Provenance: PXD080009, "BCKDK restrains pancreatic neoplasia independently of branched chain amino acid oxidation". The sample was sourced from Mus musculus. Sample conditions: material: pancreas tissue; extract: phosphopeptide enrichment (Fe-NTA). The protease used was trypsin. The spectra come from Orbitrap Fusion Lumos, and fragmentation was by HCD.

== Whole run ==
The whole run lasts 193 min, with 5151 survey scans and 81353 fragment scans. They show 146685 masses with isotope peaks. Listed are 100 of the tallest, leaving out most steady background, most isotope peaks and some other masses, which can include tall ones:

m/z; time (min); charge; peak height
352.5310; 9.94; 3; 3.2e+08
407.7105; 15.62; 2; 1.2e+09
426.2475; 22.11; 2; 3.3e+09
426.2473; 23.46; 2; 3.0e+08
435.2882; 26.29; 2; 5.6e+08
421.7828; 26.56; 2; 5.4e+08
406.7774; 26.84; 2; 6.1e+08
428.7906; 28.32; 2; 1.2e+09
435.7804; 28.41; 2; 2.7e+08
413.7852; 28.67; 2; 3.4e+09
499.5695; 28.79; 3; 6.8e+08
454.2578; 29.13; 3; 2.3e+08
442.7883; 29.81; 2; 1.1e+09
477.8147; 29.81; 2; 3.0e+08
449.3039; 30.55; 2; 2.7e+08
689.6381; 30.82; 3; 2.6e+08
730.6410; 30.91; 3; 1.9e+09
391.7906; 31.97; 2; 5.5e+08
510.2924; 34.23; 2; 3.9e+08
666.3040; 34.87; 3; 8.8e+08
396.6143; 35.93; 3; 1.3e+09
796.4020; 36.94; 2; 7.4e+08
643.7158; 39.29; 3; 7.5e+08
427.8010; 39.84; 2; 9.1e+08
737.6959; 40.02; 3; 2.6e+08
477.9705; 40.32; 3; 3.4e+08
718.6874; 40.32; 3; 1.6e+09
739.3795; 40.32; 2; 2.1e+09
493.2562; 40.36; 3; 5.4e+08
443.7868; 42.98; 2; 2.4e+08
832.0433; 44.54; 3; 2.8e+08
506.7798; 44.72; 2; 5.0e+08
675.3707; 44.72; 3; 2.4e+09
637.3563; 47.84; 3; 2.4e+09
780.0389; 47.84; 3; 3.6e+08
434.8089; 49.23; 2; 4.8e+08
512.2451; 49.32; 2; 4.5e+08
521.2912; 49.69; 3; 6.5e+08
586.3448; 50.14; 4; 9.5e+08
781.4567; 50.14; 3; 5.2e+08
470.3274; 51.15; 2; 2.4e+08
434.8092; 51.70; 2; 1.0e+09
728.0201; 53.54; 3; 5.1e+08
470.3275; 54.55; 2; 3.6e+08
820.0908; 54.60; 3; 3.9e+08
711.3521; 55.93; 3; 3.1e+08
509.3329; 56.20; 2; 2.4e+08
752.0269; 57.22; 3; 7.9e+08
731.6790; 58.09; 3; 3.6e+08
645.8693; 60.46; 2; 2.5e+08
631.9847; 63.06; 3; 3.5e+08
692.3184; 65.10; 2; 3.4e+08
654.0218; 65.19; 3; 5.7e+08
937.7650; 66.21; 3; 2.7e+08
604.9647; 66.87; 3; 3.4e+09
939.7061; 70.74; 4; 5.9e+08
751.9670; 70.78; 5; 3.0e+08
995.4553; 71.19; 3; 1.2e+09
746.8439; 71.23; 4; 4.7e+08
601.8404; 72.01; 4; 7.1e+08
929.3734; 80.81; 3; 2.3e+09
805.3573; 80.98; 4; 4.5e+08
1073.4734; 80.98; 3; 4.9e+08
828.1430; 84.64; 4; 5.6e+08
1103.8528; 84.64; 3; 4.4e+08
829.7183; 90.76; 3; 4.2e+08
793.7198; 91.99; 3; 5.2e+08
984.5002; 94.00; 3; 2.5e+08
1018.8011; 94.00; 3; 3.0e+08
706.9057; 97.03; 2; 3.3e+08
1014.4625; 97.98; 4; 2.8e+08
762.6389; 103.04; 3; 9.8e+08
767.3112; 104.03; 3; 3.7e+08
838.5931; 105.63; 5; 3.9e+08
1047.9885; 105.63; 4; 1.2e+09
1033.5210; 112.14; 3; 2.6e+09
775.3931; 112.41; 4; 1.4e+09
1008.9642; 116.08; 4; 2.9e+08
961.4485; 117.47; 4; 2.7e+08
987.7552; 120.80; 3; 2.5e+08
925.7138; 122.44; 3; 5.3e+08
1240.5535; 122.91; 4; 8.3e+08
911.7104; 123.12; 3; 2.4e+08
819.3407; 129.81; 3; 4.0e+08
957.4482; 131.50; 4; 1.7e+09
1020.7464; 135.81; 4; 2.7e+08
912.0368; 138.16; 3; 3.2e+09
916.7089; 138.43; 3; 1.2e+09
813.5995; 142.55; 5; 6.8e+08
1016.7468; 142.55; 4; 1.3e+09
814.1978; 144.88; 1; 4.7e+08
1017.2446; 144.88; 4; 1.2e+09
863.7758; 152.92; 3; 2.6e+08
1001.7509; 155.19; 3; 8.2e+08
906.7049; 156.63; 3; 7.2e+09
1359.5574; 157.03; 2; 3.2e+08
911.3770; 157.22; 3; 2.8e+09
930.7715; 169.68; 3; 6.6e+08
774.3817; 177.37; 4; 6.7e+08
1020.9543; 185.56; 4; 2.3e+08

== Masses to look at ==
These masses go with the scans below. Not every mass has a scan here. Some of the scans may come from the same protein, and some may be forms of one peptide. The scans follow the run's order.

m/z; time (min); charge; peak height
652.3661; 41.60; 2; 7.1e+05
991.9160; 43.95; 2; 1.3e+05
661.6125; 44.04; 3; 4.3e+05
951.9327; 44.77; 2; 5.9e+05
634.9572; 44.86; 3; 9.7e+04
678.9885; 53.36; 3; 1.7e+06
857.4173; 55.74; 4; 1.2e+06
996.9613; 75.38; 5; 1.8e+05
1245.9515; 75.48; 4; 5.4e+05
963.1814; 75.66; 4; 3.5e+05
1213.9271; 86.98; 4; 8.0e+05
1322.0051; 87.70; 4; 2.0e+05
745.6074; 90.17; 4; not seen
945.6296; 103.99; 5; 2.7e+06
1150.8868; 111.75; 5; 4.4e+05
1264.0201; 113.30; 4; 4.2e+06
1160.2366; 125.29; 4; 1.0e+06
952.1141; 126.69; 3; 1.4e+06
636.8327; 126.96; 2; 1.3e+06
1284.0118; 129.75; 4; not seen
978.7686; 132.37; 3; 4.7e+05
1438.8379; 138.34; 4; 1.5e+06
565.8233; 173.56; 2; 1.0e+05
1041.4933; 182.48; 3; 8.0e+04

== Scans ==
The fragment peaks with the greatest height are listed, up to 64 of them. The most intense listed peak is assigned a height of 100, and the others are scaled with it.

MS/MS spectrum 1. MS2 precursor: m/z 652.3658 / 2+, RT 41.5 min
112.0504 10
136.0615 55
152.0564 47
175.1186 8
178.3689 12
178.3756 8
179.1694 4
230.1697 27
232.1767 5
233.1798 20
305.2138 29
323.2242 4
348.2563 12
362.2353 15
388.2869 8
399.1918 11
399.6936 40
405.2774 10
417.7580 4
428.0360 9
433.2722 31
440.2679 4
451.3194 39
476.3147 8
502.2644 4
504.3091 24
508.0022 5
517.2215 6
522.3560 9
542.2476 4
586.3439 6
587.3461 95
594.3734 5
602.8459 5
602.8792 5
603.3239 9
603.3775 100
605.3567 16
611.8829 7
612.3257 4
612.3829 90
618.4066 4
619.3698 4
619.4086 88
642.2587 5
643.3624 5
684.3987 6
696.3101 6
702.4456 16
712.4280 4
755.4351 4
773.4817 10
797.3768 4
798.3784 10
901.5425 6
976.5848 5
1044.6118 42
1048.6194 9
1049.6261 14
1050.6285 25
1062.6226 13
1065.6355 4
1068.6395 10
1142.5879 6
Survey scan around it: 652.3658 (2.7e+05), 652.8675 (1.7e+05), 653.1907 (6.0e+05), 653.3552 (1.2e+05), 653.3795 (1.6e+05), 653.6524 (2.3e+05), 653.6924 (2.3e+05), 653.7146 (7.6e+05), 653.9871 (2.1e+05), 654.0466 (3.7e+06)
Interpreted peaks: 603.3775 precursor-H3PO4^2+, 587.3461 b4-H3PO4, 619.4086 y3, 451.3194 y1, 433.2722 b2, 305.2138 intact tag, 504.3091 b3, 702.4456 y4-H3PO4, 362.2353 b1, 773.4817 y5-H3PO4, 405.2774 a2, 522.3560 y2, 476.3147 a3, 684.3987 b5-H3PO4, 643.3624 precursor-H2O^2+, 755.4351 b6-H3PO4
Assignment: [+304.2071]-GAAT[+79.9663]PAK[+304.2071], 99%

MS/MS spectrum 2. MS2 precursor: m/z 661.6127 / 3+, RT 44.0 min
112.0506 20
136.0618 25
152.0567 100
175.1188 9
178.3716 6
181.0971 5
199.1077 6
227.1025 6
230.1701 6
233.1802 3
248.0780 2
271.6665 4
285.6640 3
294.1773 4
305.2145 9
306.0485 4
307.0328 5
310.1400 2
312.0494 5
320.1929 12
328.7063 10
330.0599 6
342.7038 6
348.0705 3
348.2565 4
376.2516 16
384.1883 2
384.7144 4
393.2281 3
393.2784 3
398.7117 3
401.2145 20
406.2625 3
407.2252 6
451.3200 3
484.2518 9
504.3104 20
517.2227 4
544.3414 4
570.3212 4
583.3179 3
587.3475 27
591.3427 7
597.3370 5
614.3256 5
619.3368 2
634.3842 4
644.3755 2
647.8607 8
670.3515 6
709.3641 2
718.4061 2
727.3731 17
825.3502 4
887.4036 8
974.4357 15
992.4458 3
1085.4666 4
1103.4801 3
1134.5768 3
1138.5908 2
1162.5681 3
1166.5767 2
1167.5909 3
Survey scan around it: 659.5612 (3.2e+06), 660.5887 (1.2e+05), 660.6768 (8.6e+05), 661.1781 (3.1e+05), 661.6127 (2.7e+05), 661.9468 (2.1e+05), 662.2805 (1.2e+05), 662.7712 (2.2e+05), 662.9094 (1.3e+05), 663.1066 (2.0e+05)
Interpreted peaks: 587.3475 b3-H3PO4, 401.2145 y3, 504.3104 b2, 727.3731 y7-H3PO4, 376.2516 b1, 974.4357 y9-H3PO4, 305.2145 intact tag, 484.2518 y4-H3PO4, 175.1188 y1, 887.4036 y8-H3PO4, 670.3515 y6-H3PO4, 825.3502 y7, 348.2565 a1, 1103.4801 y10-H3PO4, 583.3179 y5-H3PO4, 384.1883 y3-NH3
Assignment: [+304.2071]-AQT[+79.9663]PESC[+57.0215]GSVT[+79.9663]PER, 98%

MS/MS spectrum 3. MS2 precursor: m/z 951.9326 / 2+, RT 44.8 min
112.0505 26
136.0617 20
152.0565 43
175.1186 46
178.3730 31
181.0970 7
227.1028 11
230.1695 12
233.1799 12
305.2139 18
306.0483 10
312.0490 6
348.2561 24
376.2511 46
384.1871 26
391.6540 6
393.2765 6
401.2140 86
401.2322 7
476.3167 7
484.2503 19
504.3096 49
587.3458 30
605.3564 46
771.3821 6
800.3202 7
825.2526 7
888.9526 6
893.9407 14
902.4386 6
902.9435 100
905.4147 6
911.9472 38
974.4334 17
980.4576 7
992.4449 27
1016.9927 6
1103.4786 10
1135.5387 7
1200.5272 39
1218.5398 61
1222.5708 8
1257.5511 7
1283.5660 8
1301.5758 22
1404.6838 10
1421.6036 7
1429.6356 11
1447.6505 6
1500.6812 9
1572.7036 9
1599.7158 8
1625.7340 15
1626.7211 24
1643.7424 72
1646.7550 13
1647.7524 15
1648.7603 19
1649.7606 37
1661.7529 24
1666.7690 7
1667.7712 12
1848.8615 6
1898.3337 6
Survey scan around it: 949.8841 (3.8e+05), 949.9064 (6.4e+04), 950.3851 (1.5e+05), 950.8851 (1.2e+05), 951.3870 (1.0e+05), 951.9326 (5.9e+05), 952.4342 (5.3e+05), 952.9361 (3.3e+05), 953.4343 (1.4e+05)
Compared with scan 2, the neutral mass is about 79.97 Da lighter. Shared peaks include scan 2's b1, b2, y1 and y3.
Interpreted peaks: 902.9435 precursor-H3PO4^2+, 401.2140 y3, 504.3096 b2, 376.2511 b1, 605.3564 b3, 175.1186 y1, 1200.5272 y11-H3PO4, 587.3458 b3-H2O, 384.1871 y3-NH3, 348.2561 a1, 1301.5758 y12-H3PO4, 484.2503 y4-H3PO4, 305.2139 intact tag, 974.4334 y9-H3PO4, 227.1028 int(PE), 1429.6356 y13-H3PO4, 1404.6838 b11-H3PO4, 1103.4786 y10-H3PO4, 1222.5708 b9, 1599.7158 b12, 476.3167 a2, 1135.5387 b8
Assignment: [+304.2071]-AQTPESC[+57.0215]GSVT[+79.9663]PER, 98%

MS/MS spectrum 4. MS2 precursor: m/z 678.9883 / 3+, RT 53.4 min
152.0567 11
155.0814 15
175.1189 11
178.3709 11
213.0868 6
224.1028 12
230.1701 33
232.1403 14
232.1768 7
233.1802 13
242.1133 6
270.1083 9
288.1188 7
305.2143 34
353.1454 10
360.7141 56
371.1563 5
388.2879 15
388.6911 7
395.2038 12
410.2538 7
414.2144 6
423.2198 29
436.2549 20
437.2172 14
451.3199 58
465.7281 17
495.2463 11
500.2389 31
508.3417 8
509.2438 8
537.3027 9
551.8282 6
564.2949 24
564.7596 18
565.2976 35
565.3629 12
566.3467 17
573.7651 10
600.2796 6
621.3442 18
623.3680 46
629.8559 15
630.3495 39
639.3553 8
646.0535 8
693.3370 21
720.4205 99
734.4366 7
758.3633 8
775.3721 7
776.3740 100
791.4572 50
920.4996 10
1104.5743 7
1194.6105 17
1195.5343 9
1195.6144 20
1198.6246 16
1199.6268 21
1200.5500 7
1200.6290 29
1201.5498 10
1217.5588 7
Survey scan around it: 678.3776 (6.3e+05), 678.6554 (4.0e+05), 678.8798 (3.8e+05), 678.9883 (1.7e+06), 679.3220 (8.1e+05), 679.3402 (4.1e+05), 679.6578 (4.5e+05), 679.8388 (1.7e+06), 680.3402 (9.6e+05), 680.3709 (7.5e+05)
Interpreted peaks: 776.3740 b5-H3PO4, 720.4205 y4, 451.3199 y1, 360.7141 y4^2+, 791.4572 y5, 623.3680 y3, 305.2143 intact tag, 564.2949 b3, 693.3370 b4, 566.3467 y2, 224.1028 int(PGS-H2O), 920.4996 y6, 270.1083 int(PGD), 1217.5588 b10-H3PO4, 288.1188 int(SEA), 242.1133 int(PGS), 371.1563 int(PGSE)
Assignment: [+304.2071]-SGDET[+79.9663]PGSEAPGDK[+304.2071], 99%

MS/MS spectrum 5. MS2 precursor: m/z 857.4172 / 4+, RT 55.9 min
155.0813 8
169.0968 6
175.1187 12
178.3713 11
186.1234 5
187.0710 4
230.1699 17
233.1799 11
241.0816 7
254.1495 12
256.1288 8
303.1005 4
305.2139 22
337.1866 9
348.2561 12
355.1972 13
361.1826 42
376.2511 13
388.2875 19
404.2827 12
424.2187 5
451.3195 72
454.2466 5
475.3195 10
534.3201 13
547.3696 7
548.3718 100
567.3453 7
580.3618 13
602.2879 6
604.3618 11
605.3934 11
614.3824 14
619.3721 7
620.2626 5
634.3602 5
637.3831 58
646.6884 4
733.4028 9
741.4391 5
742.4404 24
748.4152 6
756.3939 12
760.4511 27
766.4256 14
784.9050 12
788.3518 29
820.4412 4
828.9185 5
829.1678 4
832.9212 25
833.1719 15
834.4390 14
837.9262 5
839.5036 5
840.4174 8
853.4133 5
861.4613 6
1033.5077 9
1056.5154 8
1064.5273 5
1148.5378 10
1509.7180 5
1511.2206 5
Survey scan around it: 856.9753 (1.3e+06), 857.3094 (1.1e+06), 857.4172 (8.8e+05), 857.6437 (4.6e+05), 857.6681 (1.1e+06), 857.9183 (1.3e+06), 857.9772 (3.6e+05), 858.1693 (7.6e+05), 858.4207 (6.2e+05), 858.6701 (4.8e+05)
Interpreted peaks: 361.1826 y3, 788.3518 y8, 832.9212 precursor-H3PO4^4+, 305.2139 intact tag, 833.1719 precursor-H3PO4^4+ iso1, 376.2511 b1, 348.2561 a1, 175.1187 y1, 604.3618 b3, 1148.5378 b8, 475.3195 b2, 733.4028 b4, 1033.5077 b7, 861.4613 b5, 620.2626 y6
Assignment: [+304.2071]-AVEEQGDDQDS[+79.9663]EK[+304.2071]SK[+304.2071]PAGSDGER, 60% / [+304.2071]-AVEEQGDDQDSEK[+304.2071]S[+79.9663]K[+304.2071]PAGSDGER, 40%

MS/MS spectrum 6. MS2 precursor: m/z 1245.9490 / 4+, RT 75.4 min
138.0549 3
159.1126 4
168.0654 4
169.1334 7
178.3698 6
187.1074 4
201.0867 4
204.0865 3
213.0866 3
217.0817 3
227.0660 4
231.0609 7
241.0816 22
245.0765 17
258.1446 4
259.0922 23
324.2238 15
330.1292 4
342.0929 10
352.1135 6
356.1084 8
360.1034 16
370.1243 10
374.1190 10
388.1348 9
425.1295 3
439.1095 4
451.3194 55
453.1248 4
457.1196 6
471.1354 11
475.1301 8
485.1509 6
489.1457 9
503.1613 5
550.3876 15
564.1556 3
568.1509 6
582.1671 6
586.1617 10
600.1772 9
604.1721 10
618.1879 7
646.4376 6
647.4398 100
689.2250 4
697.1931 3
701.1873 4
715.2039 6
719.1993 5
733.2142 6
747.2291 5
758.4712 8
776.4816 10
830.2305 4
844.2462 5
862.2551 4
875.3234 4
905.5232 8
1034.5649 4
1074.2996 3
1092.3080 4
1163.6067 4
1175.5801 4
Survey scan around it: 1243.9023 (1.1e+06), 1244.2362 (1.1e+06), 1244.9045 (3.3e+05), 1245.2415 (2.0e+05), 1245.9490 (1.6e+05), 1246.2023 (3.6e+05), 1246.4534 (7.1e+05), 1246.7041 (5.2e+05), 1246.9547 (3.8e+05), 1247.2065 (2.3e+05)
Interpreted peaks: 647.4398 y3, 451.3194 y1, 259.0922 int(EE), 241.0816 int(EE-H2O), 245.0765 int(ED), 360.1034 int(EDD), 324.2238 y3^2+, 550.3876 y2, 776.4816 y4, 342.0929 int(EDD-H2O), 374.1190 int(EED), 370.1243 int(EEE-H2O), 388.1348 int(EEE), 489.1457 int(EEDD), 475.1301 int(DEDD), 905.5232 y5, 758.4712 y4-H2O, 356.1084 int(EED-H2O), 231.0609 int(DD), 503.1613 int(EEED), 258.1446 b3, 875.3234 b8, 201.0867 int(AE), 227.0660 int(ED-H2O), 187.1074 b2, 1034.5649 y6, 330.1292 int(AEE), 159.1126 a2, 1163.6067 y7, 217.0817 int(ED-CO)
Assignment: SVAEEEDDEEEDEDDEDEDDEEEDDEDDDEEEEEEEPVK[+304.2071], 90%

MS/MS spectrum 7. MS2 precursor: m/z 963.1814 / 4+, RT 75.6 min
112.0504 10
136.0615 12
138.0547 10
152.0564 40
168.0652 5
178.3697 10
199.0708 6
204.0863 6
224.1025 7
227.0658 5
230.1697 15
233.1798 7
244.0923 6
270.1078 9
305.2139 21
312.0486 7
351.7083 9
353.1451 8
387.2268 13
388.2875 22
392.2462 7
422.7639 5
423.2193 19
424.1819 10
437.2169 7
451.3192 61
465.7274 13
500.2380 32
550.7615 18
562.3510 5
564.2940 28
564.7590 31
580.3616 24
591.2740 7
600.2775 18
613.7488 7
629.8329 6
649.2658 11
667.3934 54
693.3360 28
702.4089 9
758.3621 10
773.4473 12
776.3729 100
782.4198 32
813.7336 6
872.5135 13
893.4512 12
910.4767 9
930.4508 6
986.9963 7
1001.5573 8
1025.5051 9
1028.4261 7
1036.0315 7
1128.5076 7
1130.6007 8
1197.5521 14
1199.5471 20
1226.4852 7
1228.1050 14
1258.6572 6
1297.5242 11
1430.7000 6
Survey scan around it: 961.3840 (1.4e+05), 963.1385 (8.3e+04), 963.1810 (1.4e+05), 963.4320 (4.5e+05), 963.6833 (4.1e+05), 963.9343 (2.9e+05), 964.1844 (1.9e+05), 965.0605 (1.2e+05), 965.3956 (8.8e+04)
Relative to scan 4, this peptide measures about 1814.75 Da heavier. The peaks in common include scan 4's b3, b4 and y1.
Interpreted peaks: 776.3729 b5-H3PO4, 451.3192 y1, 667.3934 y3, 782.4198 y4, 564.2940 b3, 693.3360 b4, 580.3616 y2, 305.2139 intact tag, 1228.1050 y17^2+, 1197.5521 y8, 872.5135 int(PGDK[+304.2071]AV), 773.4473 int(PGDK[+304.2071]A), 893.4512 y5-NH3, 1297.5242 b10-H3PO4, 270.1078 int(PGD), 910.4767 y5, 1025.5051 y6, 702.4089 int(PGDK[+304.2071]), 392.2462 b1, 1226.4852 b9-H3PO4, 1028.4261 b7, 244.0923 int(DQ), 930.4508 b7-H3PO4, 562.3510 y2-H2O
Assignment: [+304.2071]-SGDET[+79.9663]PGS[+79.9663]EAPGDK[+304.2071]AVEEQGDDQDSEK[+304.2071], 99%

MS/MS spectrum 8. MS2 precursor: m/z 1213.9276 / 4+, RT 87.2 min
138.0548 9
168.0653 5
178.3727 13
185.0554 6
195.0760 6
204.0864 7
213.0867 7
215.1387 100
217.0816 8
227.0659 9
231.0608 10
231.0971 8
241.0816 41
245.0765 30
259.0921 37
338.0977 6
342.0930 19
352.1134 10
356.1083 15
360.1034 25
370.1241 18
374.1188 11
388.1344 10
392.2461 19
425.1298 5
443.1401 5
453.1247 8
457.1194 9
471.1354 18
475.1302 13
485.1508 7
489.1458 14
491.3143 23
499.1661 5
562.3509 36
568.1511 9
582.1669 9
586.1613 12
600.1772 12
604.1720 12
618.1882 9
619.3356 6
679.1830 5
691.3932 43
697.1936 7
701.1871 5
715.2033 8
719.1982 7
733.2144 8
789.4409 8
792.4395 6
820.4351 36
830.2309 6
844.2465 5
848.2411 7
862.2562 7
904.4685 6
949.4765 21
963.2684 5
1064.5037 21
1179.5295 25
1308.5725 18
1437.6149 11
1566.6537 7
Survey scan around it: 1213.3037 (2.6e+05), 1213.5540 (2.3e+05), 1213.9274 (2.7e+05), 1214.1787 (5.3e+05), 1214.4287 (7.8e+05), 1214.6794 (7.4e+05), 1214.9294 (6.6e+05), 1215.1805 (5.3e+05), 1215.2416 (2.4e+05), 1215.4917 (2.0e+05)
Interpreted peaks: 215.1387 y2, 691.3932 b4, 820.4351 b5, 562.3509 b3, 360.1034 int(EDD), 1179.5295 b8, 491.3143 b2, 949.4765 b6, 1064.5037 b7, 392.2461 b1, 342.0930 int(EDD-H2O), 1308.5725 b9, 370.1241 int(EEE-H2O), 356.1083 int(EED-H2O), 489.1458 int(EEDD), 475.1302 int(DEDD), 1437.6149 b10, 374.1188 int(EED), 388.1344 int(EEE), 1566.6537 b11, 792.4395 a5
Assignment: [+304.2071]-SVAEEEDDEEEDEDDEDEDDEEEDDEDDDEEEEEEEPV, 90%

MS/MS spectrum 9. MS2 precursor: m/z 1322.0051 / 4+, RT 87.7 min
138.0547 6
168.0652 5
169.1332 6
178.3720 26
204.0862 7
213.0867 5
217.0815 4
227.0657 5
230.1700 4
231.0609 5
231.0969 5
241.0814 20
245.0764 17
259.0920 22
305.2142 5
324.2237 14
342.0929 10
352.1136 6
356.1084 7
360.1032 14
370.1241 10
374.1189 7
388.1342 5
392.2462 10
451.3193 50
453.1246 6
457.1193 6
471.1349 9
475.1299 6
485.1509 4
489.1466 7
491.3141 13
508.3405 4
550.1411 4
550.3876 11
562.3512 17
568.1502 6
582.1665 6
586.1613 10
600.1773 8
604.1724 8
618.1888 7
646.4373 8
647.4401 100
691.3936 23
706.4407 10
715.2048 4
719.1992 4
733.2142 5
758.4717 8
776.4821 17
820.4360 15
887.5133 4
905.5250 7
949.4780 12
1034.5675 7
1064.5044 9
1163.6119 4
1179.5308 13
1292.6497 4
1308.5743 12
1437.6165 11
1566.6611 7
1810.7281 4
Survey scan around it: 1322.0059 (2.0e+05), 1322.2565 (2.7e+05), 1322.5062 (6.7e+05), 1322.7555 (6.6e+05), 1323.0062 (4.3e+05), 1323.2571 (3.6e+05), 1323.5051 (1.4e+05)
Relative to scan 6, this peptide measures about 304.22 Da heavier. Recurring here: that scan's y1, y2, y3, y3^2+, y4, y5, y6 and y7. Moved by the same mass: scan 6's b8 to 1179.5308.
Interpreted peaks: 647.4401 y3, 451.3193 y1, 691.3936 b4, 259.0920 int(EE), 241.0814 int(EE-H2O), 776.4821 y4, 245.0764 int(ED), 562.3512 b3, 820.4360 b5, 324.2237 y3^2+, 360.1032 int(EDD), 491.3141 b2, 1179.5308 b8, 949.4780 b6, 1308.5743 b9, 550.3876 y2, 1437.6165 b10, 392.2462 b1, 370.1241 int(EEE-H2O), 342.0929 int(EDD-H2O), 1064.5044 b7, 758.4717 y4-H2O, 1566.6611 b11, 489.1466 int(EEDD), 905.5250 y5, 374.1189 int(EED), 356.1084 int(EED-H2O), 1034.5675 y6, 475.1299 int(DEDD), 231.0609 int(DD), 227.0657 int(ED-H2O), 231.0969 int(EE-CO), 388.1342 int(EEE), 305.2142 intact tag, 887.5133 y5-H2O, 1292.6497 y8, 1810.7281 b13, 217.0815 int(ED-CO), 1163.6119 y7
Assignment: [+304.2071]-SVAEEEDDEEEDEDDEDEDDEEEDDEDDDEEEEEEEPVK[+304.2071], 99%

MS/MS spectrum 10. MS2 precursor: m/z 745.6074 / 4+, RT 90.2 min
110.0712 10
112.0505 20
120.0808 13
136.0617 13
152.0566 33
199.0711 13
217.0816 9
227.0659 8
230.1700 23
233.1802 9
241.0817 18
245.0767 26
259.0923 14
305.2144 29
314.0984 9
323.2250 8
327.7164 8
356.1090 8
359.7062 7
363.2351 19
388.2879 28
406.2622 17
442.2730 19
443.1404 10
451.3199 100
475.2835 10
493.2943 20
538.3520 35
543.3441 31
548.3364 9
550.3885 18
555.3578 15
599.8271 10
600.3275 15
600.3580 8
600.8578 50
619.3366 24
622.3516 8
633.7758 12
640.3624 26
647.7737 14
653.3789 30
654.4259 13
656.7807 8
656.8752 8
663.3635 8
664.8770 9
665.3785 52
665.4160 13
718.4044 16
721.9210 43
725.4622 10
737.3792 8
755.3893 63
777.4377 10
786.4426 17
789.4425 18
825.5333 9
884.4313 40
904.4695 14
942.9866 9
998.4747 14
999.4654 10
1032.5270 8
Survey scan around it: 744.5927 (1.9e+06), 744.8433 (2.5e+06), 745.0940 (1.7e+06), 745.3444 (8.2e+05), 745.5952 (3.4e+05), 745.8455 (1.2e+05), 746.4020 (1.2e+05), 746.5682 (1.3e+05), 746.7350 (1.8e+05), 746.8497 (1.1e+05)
Interpreted peaks: 451.3199 y1, 305.2144 intact tag, 363.2351 b4^2+, 442.2730 b1, 555.3578 b2, 600.3275 y7^2+, 654.4259 b3, 120.0808 imm. F, 725.4622 b4, 110.0712 imm. H, 327.7164 b3^2+
Assignment: [+304.2071]-HLVAM[+15.9949]QQY[+79.9663]LS[+79.9663]ELT[+79.9663]GFLHK[+304.2071], 30%

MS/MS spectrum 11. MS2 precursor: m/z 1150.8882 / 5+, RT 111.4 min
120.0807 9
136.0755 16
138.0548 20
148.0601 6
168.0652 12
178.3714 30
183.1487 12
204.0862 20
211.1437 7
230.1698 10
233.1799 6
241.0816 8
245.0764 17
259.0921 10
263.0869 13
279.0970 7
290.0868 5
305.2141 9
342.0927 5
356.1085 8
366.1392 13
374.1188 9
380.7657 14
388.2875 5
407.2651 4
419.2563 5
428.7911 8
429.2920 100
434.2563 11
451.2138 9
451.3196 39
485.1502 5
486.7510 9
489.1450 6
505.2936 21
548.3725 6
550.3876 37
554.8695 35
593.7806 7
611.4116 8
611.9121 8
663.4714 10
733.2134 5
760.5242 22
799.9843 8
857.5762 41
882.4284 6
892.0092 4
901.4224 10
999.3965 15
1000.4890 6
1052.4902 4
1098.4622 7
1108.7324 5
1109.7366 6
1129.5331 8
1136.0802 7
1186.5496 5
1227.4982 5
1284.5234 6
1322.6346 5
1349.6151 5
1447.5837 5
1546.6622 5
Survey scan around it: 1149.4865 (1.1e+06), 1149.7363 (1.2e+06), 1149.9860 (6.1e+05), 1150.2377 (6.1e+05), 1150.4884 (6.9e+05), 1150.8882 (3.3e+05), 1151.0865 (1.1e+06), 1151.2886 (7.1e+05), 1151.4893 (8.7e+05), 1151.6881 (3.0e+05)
Interpreted peaks: 429.2920 y5^2+, 857.5762 y5, 451.3196 y1, 550.3876 y2, 760.5242 y4, 380.7657 y4^2+, 663.4714 y3, 374.1188 int(EDE), 305.2141 intact tag, 120.0807 imm. F, 799.9843 b6^2+, 356.1085 int(EDE-H2O), 1136.0802 b12-H3PO4^2+, 489.1450 int(DEDE), 419.2563 b1, 1322.6346 b15-H3PO4^2+, 892.0092 b8-H3PO4^2+, 407.2651 int(PPIV)
Assignment: [+304.2071]-NAK[+304.2071]K[+304.2071]EDS[+79.9663]DEDEDEEDEDDS[+79.9663]DEDEDDEEEDEFEPPIVK[+304.2071], 90%

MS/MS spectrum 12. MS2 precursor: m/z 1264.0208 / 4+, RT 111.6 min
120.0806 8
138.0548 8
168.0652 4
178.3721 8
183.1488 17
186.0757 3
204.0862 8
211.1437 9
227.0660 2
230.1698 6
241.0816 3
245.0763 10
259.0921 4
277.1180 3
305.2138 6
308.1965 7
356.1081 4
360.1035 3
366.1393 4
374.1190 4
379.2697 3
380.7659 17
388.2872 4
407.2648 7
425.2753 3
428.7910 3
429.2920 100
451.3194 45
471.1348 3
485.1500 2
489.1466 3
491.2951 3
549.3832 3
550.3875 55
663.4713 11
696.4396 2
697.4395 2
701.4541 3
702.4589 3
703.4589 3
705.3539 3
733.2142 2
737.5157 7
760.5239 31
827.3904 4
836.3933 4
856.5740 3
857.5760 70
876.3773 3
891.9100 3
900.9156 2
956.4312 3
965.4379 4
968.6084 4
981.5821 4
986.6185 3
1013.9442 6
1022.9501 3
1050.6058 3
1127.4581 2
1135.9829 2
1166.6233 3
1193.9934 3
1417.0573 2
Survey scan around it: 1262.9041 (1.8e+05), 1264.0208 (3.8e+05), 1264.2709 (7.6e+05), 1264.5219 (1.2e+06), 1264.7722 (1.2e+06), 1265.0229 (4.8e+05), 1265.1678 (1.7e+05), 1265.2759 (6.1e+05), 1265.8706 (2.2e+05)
Against scan 11, the neutral mass is about 697.35 Da lighter. The peaks in common include scan 11's y1, y2, y3, y4, y4^2+, y5 and y5^2+.
Interpreted peaks: 429.2920 y5^2+, 857.5760 y5, 550.3875 y2, 451.3194 y1, 760.5239 y4, 380.7659 y4^2+, 183.1488 int(PI-CO), 663.4713 y3, 245.0763 int(ED), 211.1437 int(PI), 120.0806 imm. F, 308.1965 int(PPI), 407.2648 int(PPIV), 737.5157 b1, 305.2138 intact tag, 1013.9442 b12-H3PO4^2+, 968.6084 y6-H2O, 981.5821 b3, 259.0921 int(EE), 356.1081 int(EDE-H2O), 827.3904 b9-H3PO4^2+, 374.1190 int(EDE), 277.1180 int(EF), 986.6185 y6, 956.4312 b11-H3PO4^2+, 705.3539 b7-H3PO4^2+, 241.0816 int(EE-H2O), 360.1035 int(DED), 489.1466 int(DEDE), 891.9100 b10-H3PO4^2+, 876.3773 b9^2+, 491.2951 b3^2+, 1050.6058 b4-H3PO4, 227.0660 int(ED-H2O), 1135.9829 b14-H3PO4^2+, 1127.4581 b13^2+
Assignment: [+304.2071]-K[+304.2071]EDS[+79.9663]DEDEDEEDEDDSDEDEDDEEEDEFEPPIVK[+304.2071], 90%

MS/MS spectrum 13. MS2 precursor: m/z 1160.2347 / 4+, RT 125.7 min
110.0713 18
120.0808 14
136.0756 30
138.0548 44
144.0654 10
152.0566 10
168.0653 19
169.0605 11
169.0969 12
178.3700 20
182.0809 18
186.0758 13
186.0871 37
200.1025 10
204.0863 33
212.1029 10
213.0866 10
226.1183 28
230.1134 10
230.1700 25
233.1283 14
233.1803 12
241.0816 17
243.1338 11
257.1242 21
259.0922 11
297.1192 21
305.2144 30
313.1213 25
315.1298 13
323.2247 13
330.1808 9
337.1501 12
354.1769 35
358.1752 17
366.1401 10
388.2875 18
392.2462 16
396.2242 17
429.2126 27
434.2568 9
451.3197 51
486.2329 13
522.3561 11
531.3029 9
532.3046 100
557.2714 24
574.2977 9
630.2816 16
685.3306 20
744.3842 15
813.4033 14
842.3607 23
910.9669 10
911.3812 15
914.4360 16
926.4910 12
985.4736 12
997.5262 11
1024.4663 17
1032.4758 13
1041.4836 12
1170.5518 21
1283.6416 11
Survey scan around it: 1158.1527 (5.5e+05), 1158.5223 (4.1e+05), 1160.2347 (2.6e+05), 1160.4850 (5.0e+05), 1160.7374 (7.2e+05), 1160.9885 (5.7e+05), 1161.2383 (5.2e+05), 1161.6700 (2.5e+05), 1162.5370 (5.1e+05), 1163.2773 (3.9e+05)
Interpreted peaks: none made
Assignment: no reliable match

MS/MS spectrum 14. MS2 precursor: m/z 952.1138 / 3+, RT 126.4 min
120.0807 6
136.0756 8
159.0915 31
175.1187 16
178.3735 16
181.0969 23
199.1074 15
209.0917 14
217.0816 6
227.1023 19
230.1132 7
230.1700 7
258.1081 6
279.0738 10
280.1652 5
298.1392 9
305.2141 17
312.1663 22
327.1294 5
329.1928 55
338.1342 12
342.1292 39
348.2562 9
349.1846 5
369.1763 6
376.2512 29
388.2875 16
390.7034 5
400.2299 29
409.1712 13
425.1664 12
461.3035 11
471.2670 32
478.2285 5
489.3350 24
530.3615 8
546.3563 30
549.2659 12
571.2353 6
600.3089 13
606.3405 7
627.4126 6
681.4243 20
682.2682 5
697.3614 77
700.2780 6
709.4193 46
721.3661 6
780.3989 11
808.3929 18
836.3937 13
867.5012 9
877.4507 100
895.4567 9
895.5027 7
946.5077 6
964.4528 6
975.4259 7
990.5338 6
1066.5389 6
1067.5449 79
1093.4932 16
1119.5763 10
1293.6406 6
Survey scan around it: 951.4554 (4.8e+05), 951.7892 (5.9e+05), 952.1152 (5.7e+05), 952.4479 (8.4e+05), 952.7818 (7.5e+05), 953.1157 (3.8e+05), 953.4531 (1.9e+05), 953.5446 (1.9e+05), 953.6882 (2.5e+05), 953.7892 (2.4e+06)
Interpreted peaks: 877.4507 y9-H3PO4, 1067.5449 b7, 697.3614 y7, 329.1928 y3, 709.4193 b4, 342.1292 int(DPE), 471.2670 y5, 159.0915 imm. W, 546.3563 b3, 376.2512 b1, 400.2299 y4, 489.3350 b2, 312.1663 y3-NH3, 681.4243 a4, 227.1023 int(PE), 305.2141 intact tag, 175.1187 y1, 199.1074 int(PE-CO), 209.0917 int(PE-H2O), 600.3089 y6, 780.3989 y8-H3PO4, 279.0738 int(PT[+79.9663]), 1119.5763 y11-H3PO4, 867.5012 a5, 298.1392 int(PEA), 348.2562 a1, 136.0756 imm. Y, 895.5027 b5, 230.1132 int(TQ), 975.4259 y9, 1293.6406 b9, 258.1081 int(QE), 369.1763 int(PEAA), 990.5338 y10-H3PO4, 217.0816 int(DT), 700.2780 int(PEDTQE), 571.2353 int(PEDTQ), 349.1846 y7^2+, 390.7034 y8-H3PO4^2+
Assignment: [+304.2071]-ALGYWGDPEDTQELPT[+79.9663]PEAAPGR, 99%

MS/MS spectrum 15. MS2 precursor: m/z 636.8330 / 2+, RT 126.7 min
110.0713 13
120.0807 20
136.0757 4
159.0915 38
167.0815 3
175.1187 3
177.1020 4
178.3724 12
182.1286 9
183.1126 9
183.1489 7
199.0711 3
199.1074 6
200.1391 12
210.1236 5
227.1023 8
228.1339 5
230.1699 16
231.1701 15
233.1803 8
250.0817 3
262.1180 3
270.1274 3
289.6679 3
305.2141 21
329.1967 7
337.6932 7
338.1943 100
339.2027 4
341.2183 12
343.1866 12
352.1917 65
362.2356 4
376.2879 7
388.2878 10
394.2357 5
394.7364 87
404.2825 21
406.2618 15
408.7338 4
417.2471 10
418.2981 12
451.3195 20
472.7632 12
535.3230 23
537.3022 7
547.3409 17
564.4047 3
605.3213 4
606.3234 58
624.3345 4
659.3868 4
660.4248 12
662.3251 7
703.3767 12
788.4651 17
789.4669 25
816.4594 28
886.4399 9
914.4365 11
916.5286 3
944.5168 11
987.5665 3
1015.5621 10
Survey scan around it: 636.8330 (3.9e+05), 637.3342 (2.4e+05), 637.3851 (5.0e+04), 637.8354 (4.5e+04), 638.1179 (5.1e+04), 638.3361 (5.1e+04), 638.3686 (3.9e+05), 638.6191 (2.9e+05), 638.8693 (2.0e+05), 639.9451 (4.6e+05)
Interpreted peaks: 606.3234 b3-H3PO4, 816.4594 b5-H3PO4, 305.2141 intact tag, 406.2618 b1, 231.1701 y2, 341.2183 y3-H2O, 703.3767 b4-H3PO4, 914.4365 b5, 944.5168 b6-H3PO4, 886.4399 a5, 537.3022 b2
Assignment: [+304.2071]-TMS[+79.9663]PIQVL, 99%

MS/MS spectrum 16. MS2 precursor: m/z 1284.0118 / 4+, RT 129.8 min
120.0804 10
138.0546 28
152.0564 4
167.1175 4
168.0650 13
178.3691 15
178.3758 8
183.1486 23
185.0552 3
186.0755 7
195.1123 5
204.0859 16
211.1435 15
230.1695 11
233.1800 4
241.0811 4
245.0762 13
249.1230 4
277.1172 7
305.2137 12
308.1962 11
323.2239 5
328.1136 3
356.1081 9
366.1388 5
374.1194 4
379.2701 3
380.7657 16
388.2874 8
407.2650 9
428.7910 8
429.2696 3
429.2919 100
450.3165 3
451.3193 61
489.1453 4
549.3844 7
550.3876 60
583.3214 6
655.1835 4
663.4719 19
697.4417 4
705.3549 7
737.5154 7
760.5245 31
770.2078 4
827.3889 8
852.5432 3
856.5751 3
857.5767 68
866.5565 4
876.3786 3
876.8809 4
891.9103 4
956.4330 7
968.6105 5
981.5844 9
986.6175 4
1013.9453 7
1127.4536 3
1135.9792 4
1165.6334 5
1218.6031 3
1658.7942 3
Relative to scan 12, the neutral mass is about 79.96 Da heavier. The peaks in common include that scan's y1, y2, y3, y4, y4^2+, y5, y5^2+ and y6.
Interpreted peaks: 429.2919 y5^2+, 857.5767 y5, 451.3193 y1, 550.3876 y2, 760.5245 y4, 183.1486 int(PI-CO), 663.4719 y3, 380.7657 y4^2+, 211.1435 int(PI), 245.0762 int(ED), 305.2137 intact tag, 308.1962 int(PPI), 120.0804 imm. F, 407.2650 int(PPIV), 981.5844 b3, 356.1081 int(EDE-H2O), 827.3889 b9-H3PO4^2+, 1013.9453 b12-H3PO4^2+, 737.5154 b1, 705.3549 b7-H3PO4^2+, 956.4330 b11-H3PO4^2+, 277.1172 int(EF), 583.3214 b5-H3PO4^2+, 968.6105 y6-H2O, 1165.6334 b5-H3PO4, 195.1123 int(PP), 986.6175 y6, 876.8809 b9^2+ iso1, 249.1230 int(EF-CO), 489.1453 int(DEDE), 167.1175 int(PP-CO), 891.9103 b10-H3PO4^2+, 866.5565 b2, 1135.9792 b14-H3PO4^2+, 374.1194 int(EDE), 876.3786 b9^2+, 1127.4536 b13^2+
Assignment: [+304.2071]-K[+304.2071]EDS[+79.9663]DEDEDEEDEDDS[+79.9663]DEDEDDEEEDEFEPPIVK[+304.2071], 99%

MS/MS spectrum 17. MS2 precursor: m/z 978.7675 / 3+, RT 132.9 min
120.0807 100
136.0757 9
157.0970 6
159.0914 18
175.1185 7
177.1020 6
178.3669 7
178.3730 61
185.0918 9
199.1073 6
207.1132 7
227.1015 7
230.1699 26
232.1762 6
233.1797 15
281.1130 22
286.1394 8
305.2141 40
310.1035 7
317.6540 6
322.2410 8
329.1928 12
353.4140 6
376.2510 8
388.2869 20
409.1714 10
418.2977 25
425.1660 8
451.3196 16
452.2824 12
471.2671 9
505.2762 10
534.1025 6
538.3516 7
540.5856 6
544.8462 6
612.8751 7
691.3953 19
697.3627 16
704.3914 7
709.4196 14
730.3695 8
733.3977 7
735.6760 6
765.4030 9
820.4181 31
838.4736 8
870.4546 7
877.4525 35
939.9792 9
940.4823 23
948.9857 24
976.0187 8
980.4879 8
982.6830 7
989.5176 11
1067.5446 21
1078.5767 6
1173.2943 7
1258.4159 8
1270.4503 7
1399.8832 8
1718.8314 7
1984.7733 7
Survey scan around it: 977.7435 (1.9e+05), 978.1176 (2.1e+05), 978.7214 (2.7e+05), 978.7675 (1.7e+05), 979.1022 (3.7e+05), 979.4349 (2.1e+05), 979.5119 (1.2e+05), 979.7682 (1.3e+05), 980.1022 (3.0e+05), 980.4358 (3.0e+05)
Against scan 14, the neutral mass is about 79.96 Da heavier. Recurring here: scan 14's b1, b4, b7, y1, y3, y5 and y7.
Interpreted peaks: 305.2141 intact tag, 877.4525 y9-H3PO4, 1067.5446 b7, 159.0914 imm. W, 697.3627 y7, 709.4196 b4, 329.1928 y3, 471.2671 y5, 136.0757 imm. Y, 376.2510 b1, 175.1185 y1
Assignment: [+304.2071]-ALGYWGDPEDT[+79.9663]QELPT[+79.9663]PEAAPGR, 90%

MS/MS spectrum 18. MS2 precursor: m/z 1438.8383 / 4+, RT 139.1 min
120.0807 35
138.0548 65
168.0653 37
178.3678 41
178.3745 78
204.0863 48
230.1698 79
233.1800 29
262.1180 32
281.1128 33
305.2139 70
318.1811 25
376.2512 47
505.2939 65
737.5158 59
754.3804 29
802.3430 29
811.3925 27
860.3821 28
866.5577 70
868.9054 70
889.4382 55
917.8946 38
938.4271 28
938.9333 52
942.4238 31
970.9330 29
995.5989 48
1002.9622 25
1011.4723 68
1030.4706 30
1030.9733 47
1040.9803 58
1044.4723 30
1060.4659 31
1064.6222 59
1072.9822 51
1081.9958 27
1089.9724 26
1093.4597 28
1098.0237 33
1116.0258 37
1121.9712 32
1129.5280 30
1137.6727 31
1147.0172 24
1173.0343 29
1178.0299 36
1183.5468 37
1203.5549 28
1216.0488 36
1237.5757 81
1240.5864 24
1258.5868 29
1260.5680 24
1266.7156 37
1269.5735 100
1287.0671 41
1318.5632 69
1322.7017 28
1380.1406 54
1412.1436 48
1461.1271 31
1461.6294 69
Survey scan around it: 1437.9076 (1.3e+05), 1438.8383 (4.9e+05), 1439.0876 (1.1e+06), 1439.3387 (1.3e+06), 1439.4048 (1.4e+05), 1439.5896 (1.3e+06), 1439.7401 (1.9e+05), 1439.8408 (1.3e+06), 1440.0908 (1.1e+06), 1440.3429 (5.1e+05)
Interpreted peaks: none made
Assignment: unknown

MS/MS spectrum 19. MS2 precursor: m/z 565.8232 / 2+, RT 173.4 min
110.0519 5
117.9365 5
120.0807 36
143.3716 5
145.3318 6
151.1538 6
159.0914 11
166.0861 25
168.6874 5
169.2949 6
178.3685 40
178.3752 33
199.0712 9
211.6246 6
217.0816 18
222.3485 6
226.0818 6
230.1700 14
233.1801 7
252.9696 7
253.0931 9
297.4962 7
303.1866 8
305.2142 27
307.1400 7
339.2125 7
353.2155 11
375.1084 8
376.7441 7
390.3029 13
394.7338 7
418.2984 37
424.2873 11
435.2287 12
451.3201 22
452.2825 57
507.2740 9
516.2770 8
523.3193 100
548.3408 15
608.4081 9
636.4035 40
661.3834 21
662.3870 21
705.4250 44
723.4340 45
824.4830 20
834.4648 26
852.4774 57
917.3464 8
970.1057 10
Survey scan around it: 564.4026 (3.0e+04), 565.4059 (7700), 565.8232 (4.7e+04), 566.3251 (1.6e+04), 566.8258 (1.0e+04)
Interpreted peaks: 523.3193 b2, 452.2825 b1, 852.4774 b5, 723.4340 b4, 705.4250 b4-H2O, 636.4035 b3, 120.0807 imm. F, 305.2142 intact tag, 834.4648 b5-H2O, 166.0861 y1, 824.4830 a5, 217.0816 int(SE), 424.2873 a1, 199.0712 int(SE-H2O), 608.4081 a3
Assignment: [+304.2071]-FAISELF, 99%

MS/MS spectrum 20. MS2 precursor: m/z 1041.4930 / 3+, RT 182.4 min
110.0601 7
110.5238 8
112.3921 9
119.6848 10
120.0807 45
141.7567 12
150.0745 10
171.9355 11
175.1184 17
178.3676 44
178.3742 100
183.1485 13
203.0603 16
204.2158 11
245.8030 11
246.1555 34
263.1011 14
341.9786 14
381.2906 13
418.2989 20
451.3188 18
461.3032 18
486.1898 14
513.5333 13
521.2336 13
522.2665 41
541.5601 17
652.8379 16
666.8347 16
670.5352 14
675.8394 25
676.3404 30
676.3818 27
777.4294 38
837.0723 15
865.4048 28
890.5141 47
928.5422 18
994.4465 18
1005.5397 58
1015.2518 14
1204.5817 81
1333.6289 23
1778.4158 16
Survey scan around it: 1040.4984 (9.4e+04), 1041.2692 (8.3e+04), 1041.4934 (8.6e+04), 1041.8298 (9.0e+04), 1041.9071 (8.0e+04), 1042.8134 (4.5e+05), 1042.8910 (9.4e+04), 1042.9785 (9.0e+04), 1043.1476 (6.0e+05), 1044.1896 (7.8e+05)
Interpreted peaks: 1204.5817 y10, 1005.5397 b6, 890.5141 b5, 120.0807 imm. F, 522.2665 y4, 777.4294 b4, 246.1555 y2, 865.4048 y7, 676.3818 b3, 1333.6289 y11, 418.2989 b1, 994.4465 y8, 175.1184 y1, 263.1011 int(DF)
Assignment: [+304.2071]-LEETLDFS[+79.9663]EVELEPIEVEDFEAR, 99%

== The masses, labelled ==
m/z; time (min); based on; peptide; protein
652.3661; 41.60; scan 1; [+304.2071]-GAAT[+79.9663]PAK[+304.2071]; Ncl
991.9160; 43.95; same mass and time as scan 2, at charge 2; [+304.2071]-AQT[+79.9663]PESC[+57.0215]GSVT[+79.9663]PER; Filip1l
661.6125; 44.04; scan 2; [+304.2071]-AQT[+79.9663]PESC[+57.0215]GSVT[+79.9663]PER; Filip1l
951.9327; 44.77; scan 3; [+304.2071]-AQTPESC[+57.0215]GSVT[+79.9663]PER; Filip1l
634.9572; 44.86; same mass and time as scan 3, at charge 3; [+304.2071]-AQTPESC[+57.0215]GSVT[+79.9663]PER; Filip1l
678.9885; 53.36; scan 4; [+304.2071]-SGDET[+79.9663]PGSEAPGDK[+304.2071]; Hnrnpul2
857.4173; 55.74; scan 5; [+304.2071]-AVEEQGDDQDS[+79.9663]EK[+304.2071]SK[+304.2071]PAGSDGER (site uncertain); Hnrnpul2
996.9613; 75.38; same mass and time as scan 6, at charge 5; SVAEEEDDEEEDEDDEDEDDEEEDDEDDDEEEEEEEPVK[+304.2071]; Ncl
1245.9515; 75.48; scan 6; SVAEEEDDEEEDEDDEDEDDEEEDDEDDDEEEEEEEPVK[+304.2071]; Ncl
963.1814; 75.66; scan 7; [+304.2071]-SGDET[+79.9663]PGS[+79.9663]EAPGDK[+304.2071]AVEEQGDDQDSEK[+304.2071]; Hnrnpul2
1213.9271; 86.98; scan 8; [+304.2071]-SVAEEEDDEEEDEDDEDEDDEEEDDEDDDEEEEEEEPV; Ncl
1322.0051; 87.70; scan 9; [+304.2071]-SVAEEEDDEEEDEDDEDEDDEEEDDEDDDEEEEEEEPVK[+304.2071]; Ncl
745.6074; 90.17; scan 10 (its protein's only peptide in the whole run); [+304.2071]-HLVAM[+15.9949]QQY[+79.9663]LS[+79.9663]ELT[+79.9663]GFLHK[+304.2071] (only a guess); Wdcp, if the peptide is right (rests on one peptide)
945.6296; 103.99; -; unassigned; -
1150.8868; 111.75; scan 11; [+304.2071]-NAK[+304.2071]K[+304.2071]EDS[+79.9663]DEDEDEEDEDDS[+79.9663]DEDEDDEEEDEFEPPIVK[+304.2071]; Ncl
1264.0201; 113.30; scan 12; [+304.2071]-K[+304.2071]EDS[+79.9663]DEDEDEEDEDDSDEDEDDEEEDEFEPPIVK[+304.2071]; Ncl
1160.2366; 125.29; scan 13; unassigned; -
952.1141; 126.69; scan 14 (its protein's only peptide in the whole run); [+304.2071]-ALGYWGDPEDTQELPT[+79.9663]PEAAPGR; Rnf149 (rests on one peptide)
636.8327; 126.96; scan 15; [+304.2071]-TMS[+79.9663]PIQVL; Filip1l
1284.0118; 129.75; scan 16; [+304.2071]-K[+304.2071]EDS[+79.9663]DEDEDEEDEDDS[+79.9663]DEDEDDEEEDEFEPPIVK[+304.2071]; Ncl
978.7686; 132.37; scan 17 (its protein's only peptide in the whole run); [+304.2071]-ALGYWGDPEDT[+79.9663]QELPT[+79.9663]PEAAPGR; Rnf149 (rests on one peptide)
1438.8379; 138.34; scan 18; unassigned; -
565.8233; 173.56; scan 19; [+304.2071]-FAISELF; Ncl
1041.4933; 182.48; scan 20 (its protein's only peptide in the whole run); [+304.2071]-LEETLDFS[+79.9663]EVELEPIEVEDFEAR; Amfr (rests on one peptide)

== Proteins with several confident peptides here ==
- Scans 1, 6, 8, 9, 11, 12, 16 and 19: 6 peptides of Nucleolin (Ncl, P09405). These scans cover residues 126-132, 139-175, 238-276 and 327-333 of its 707 residues.
- Scans 2, 3 and 15: 2 peptides of Filamin A-interacting protein 1-like (Filip1l, Q6P6L0). These scans cover residues 982-1003 of its 1131 residues.
- Scans 4, 5 and 7: 3 peptides of Heterogeneous nuclear ribonucleoprotein U-like protein 2 (Hnrnpul2, Q00PI9). These scans cover residues 159-195 of its 745 residues.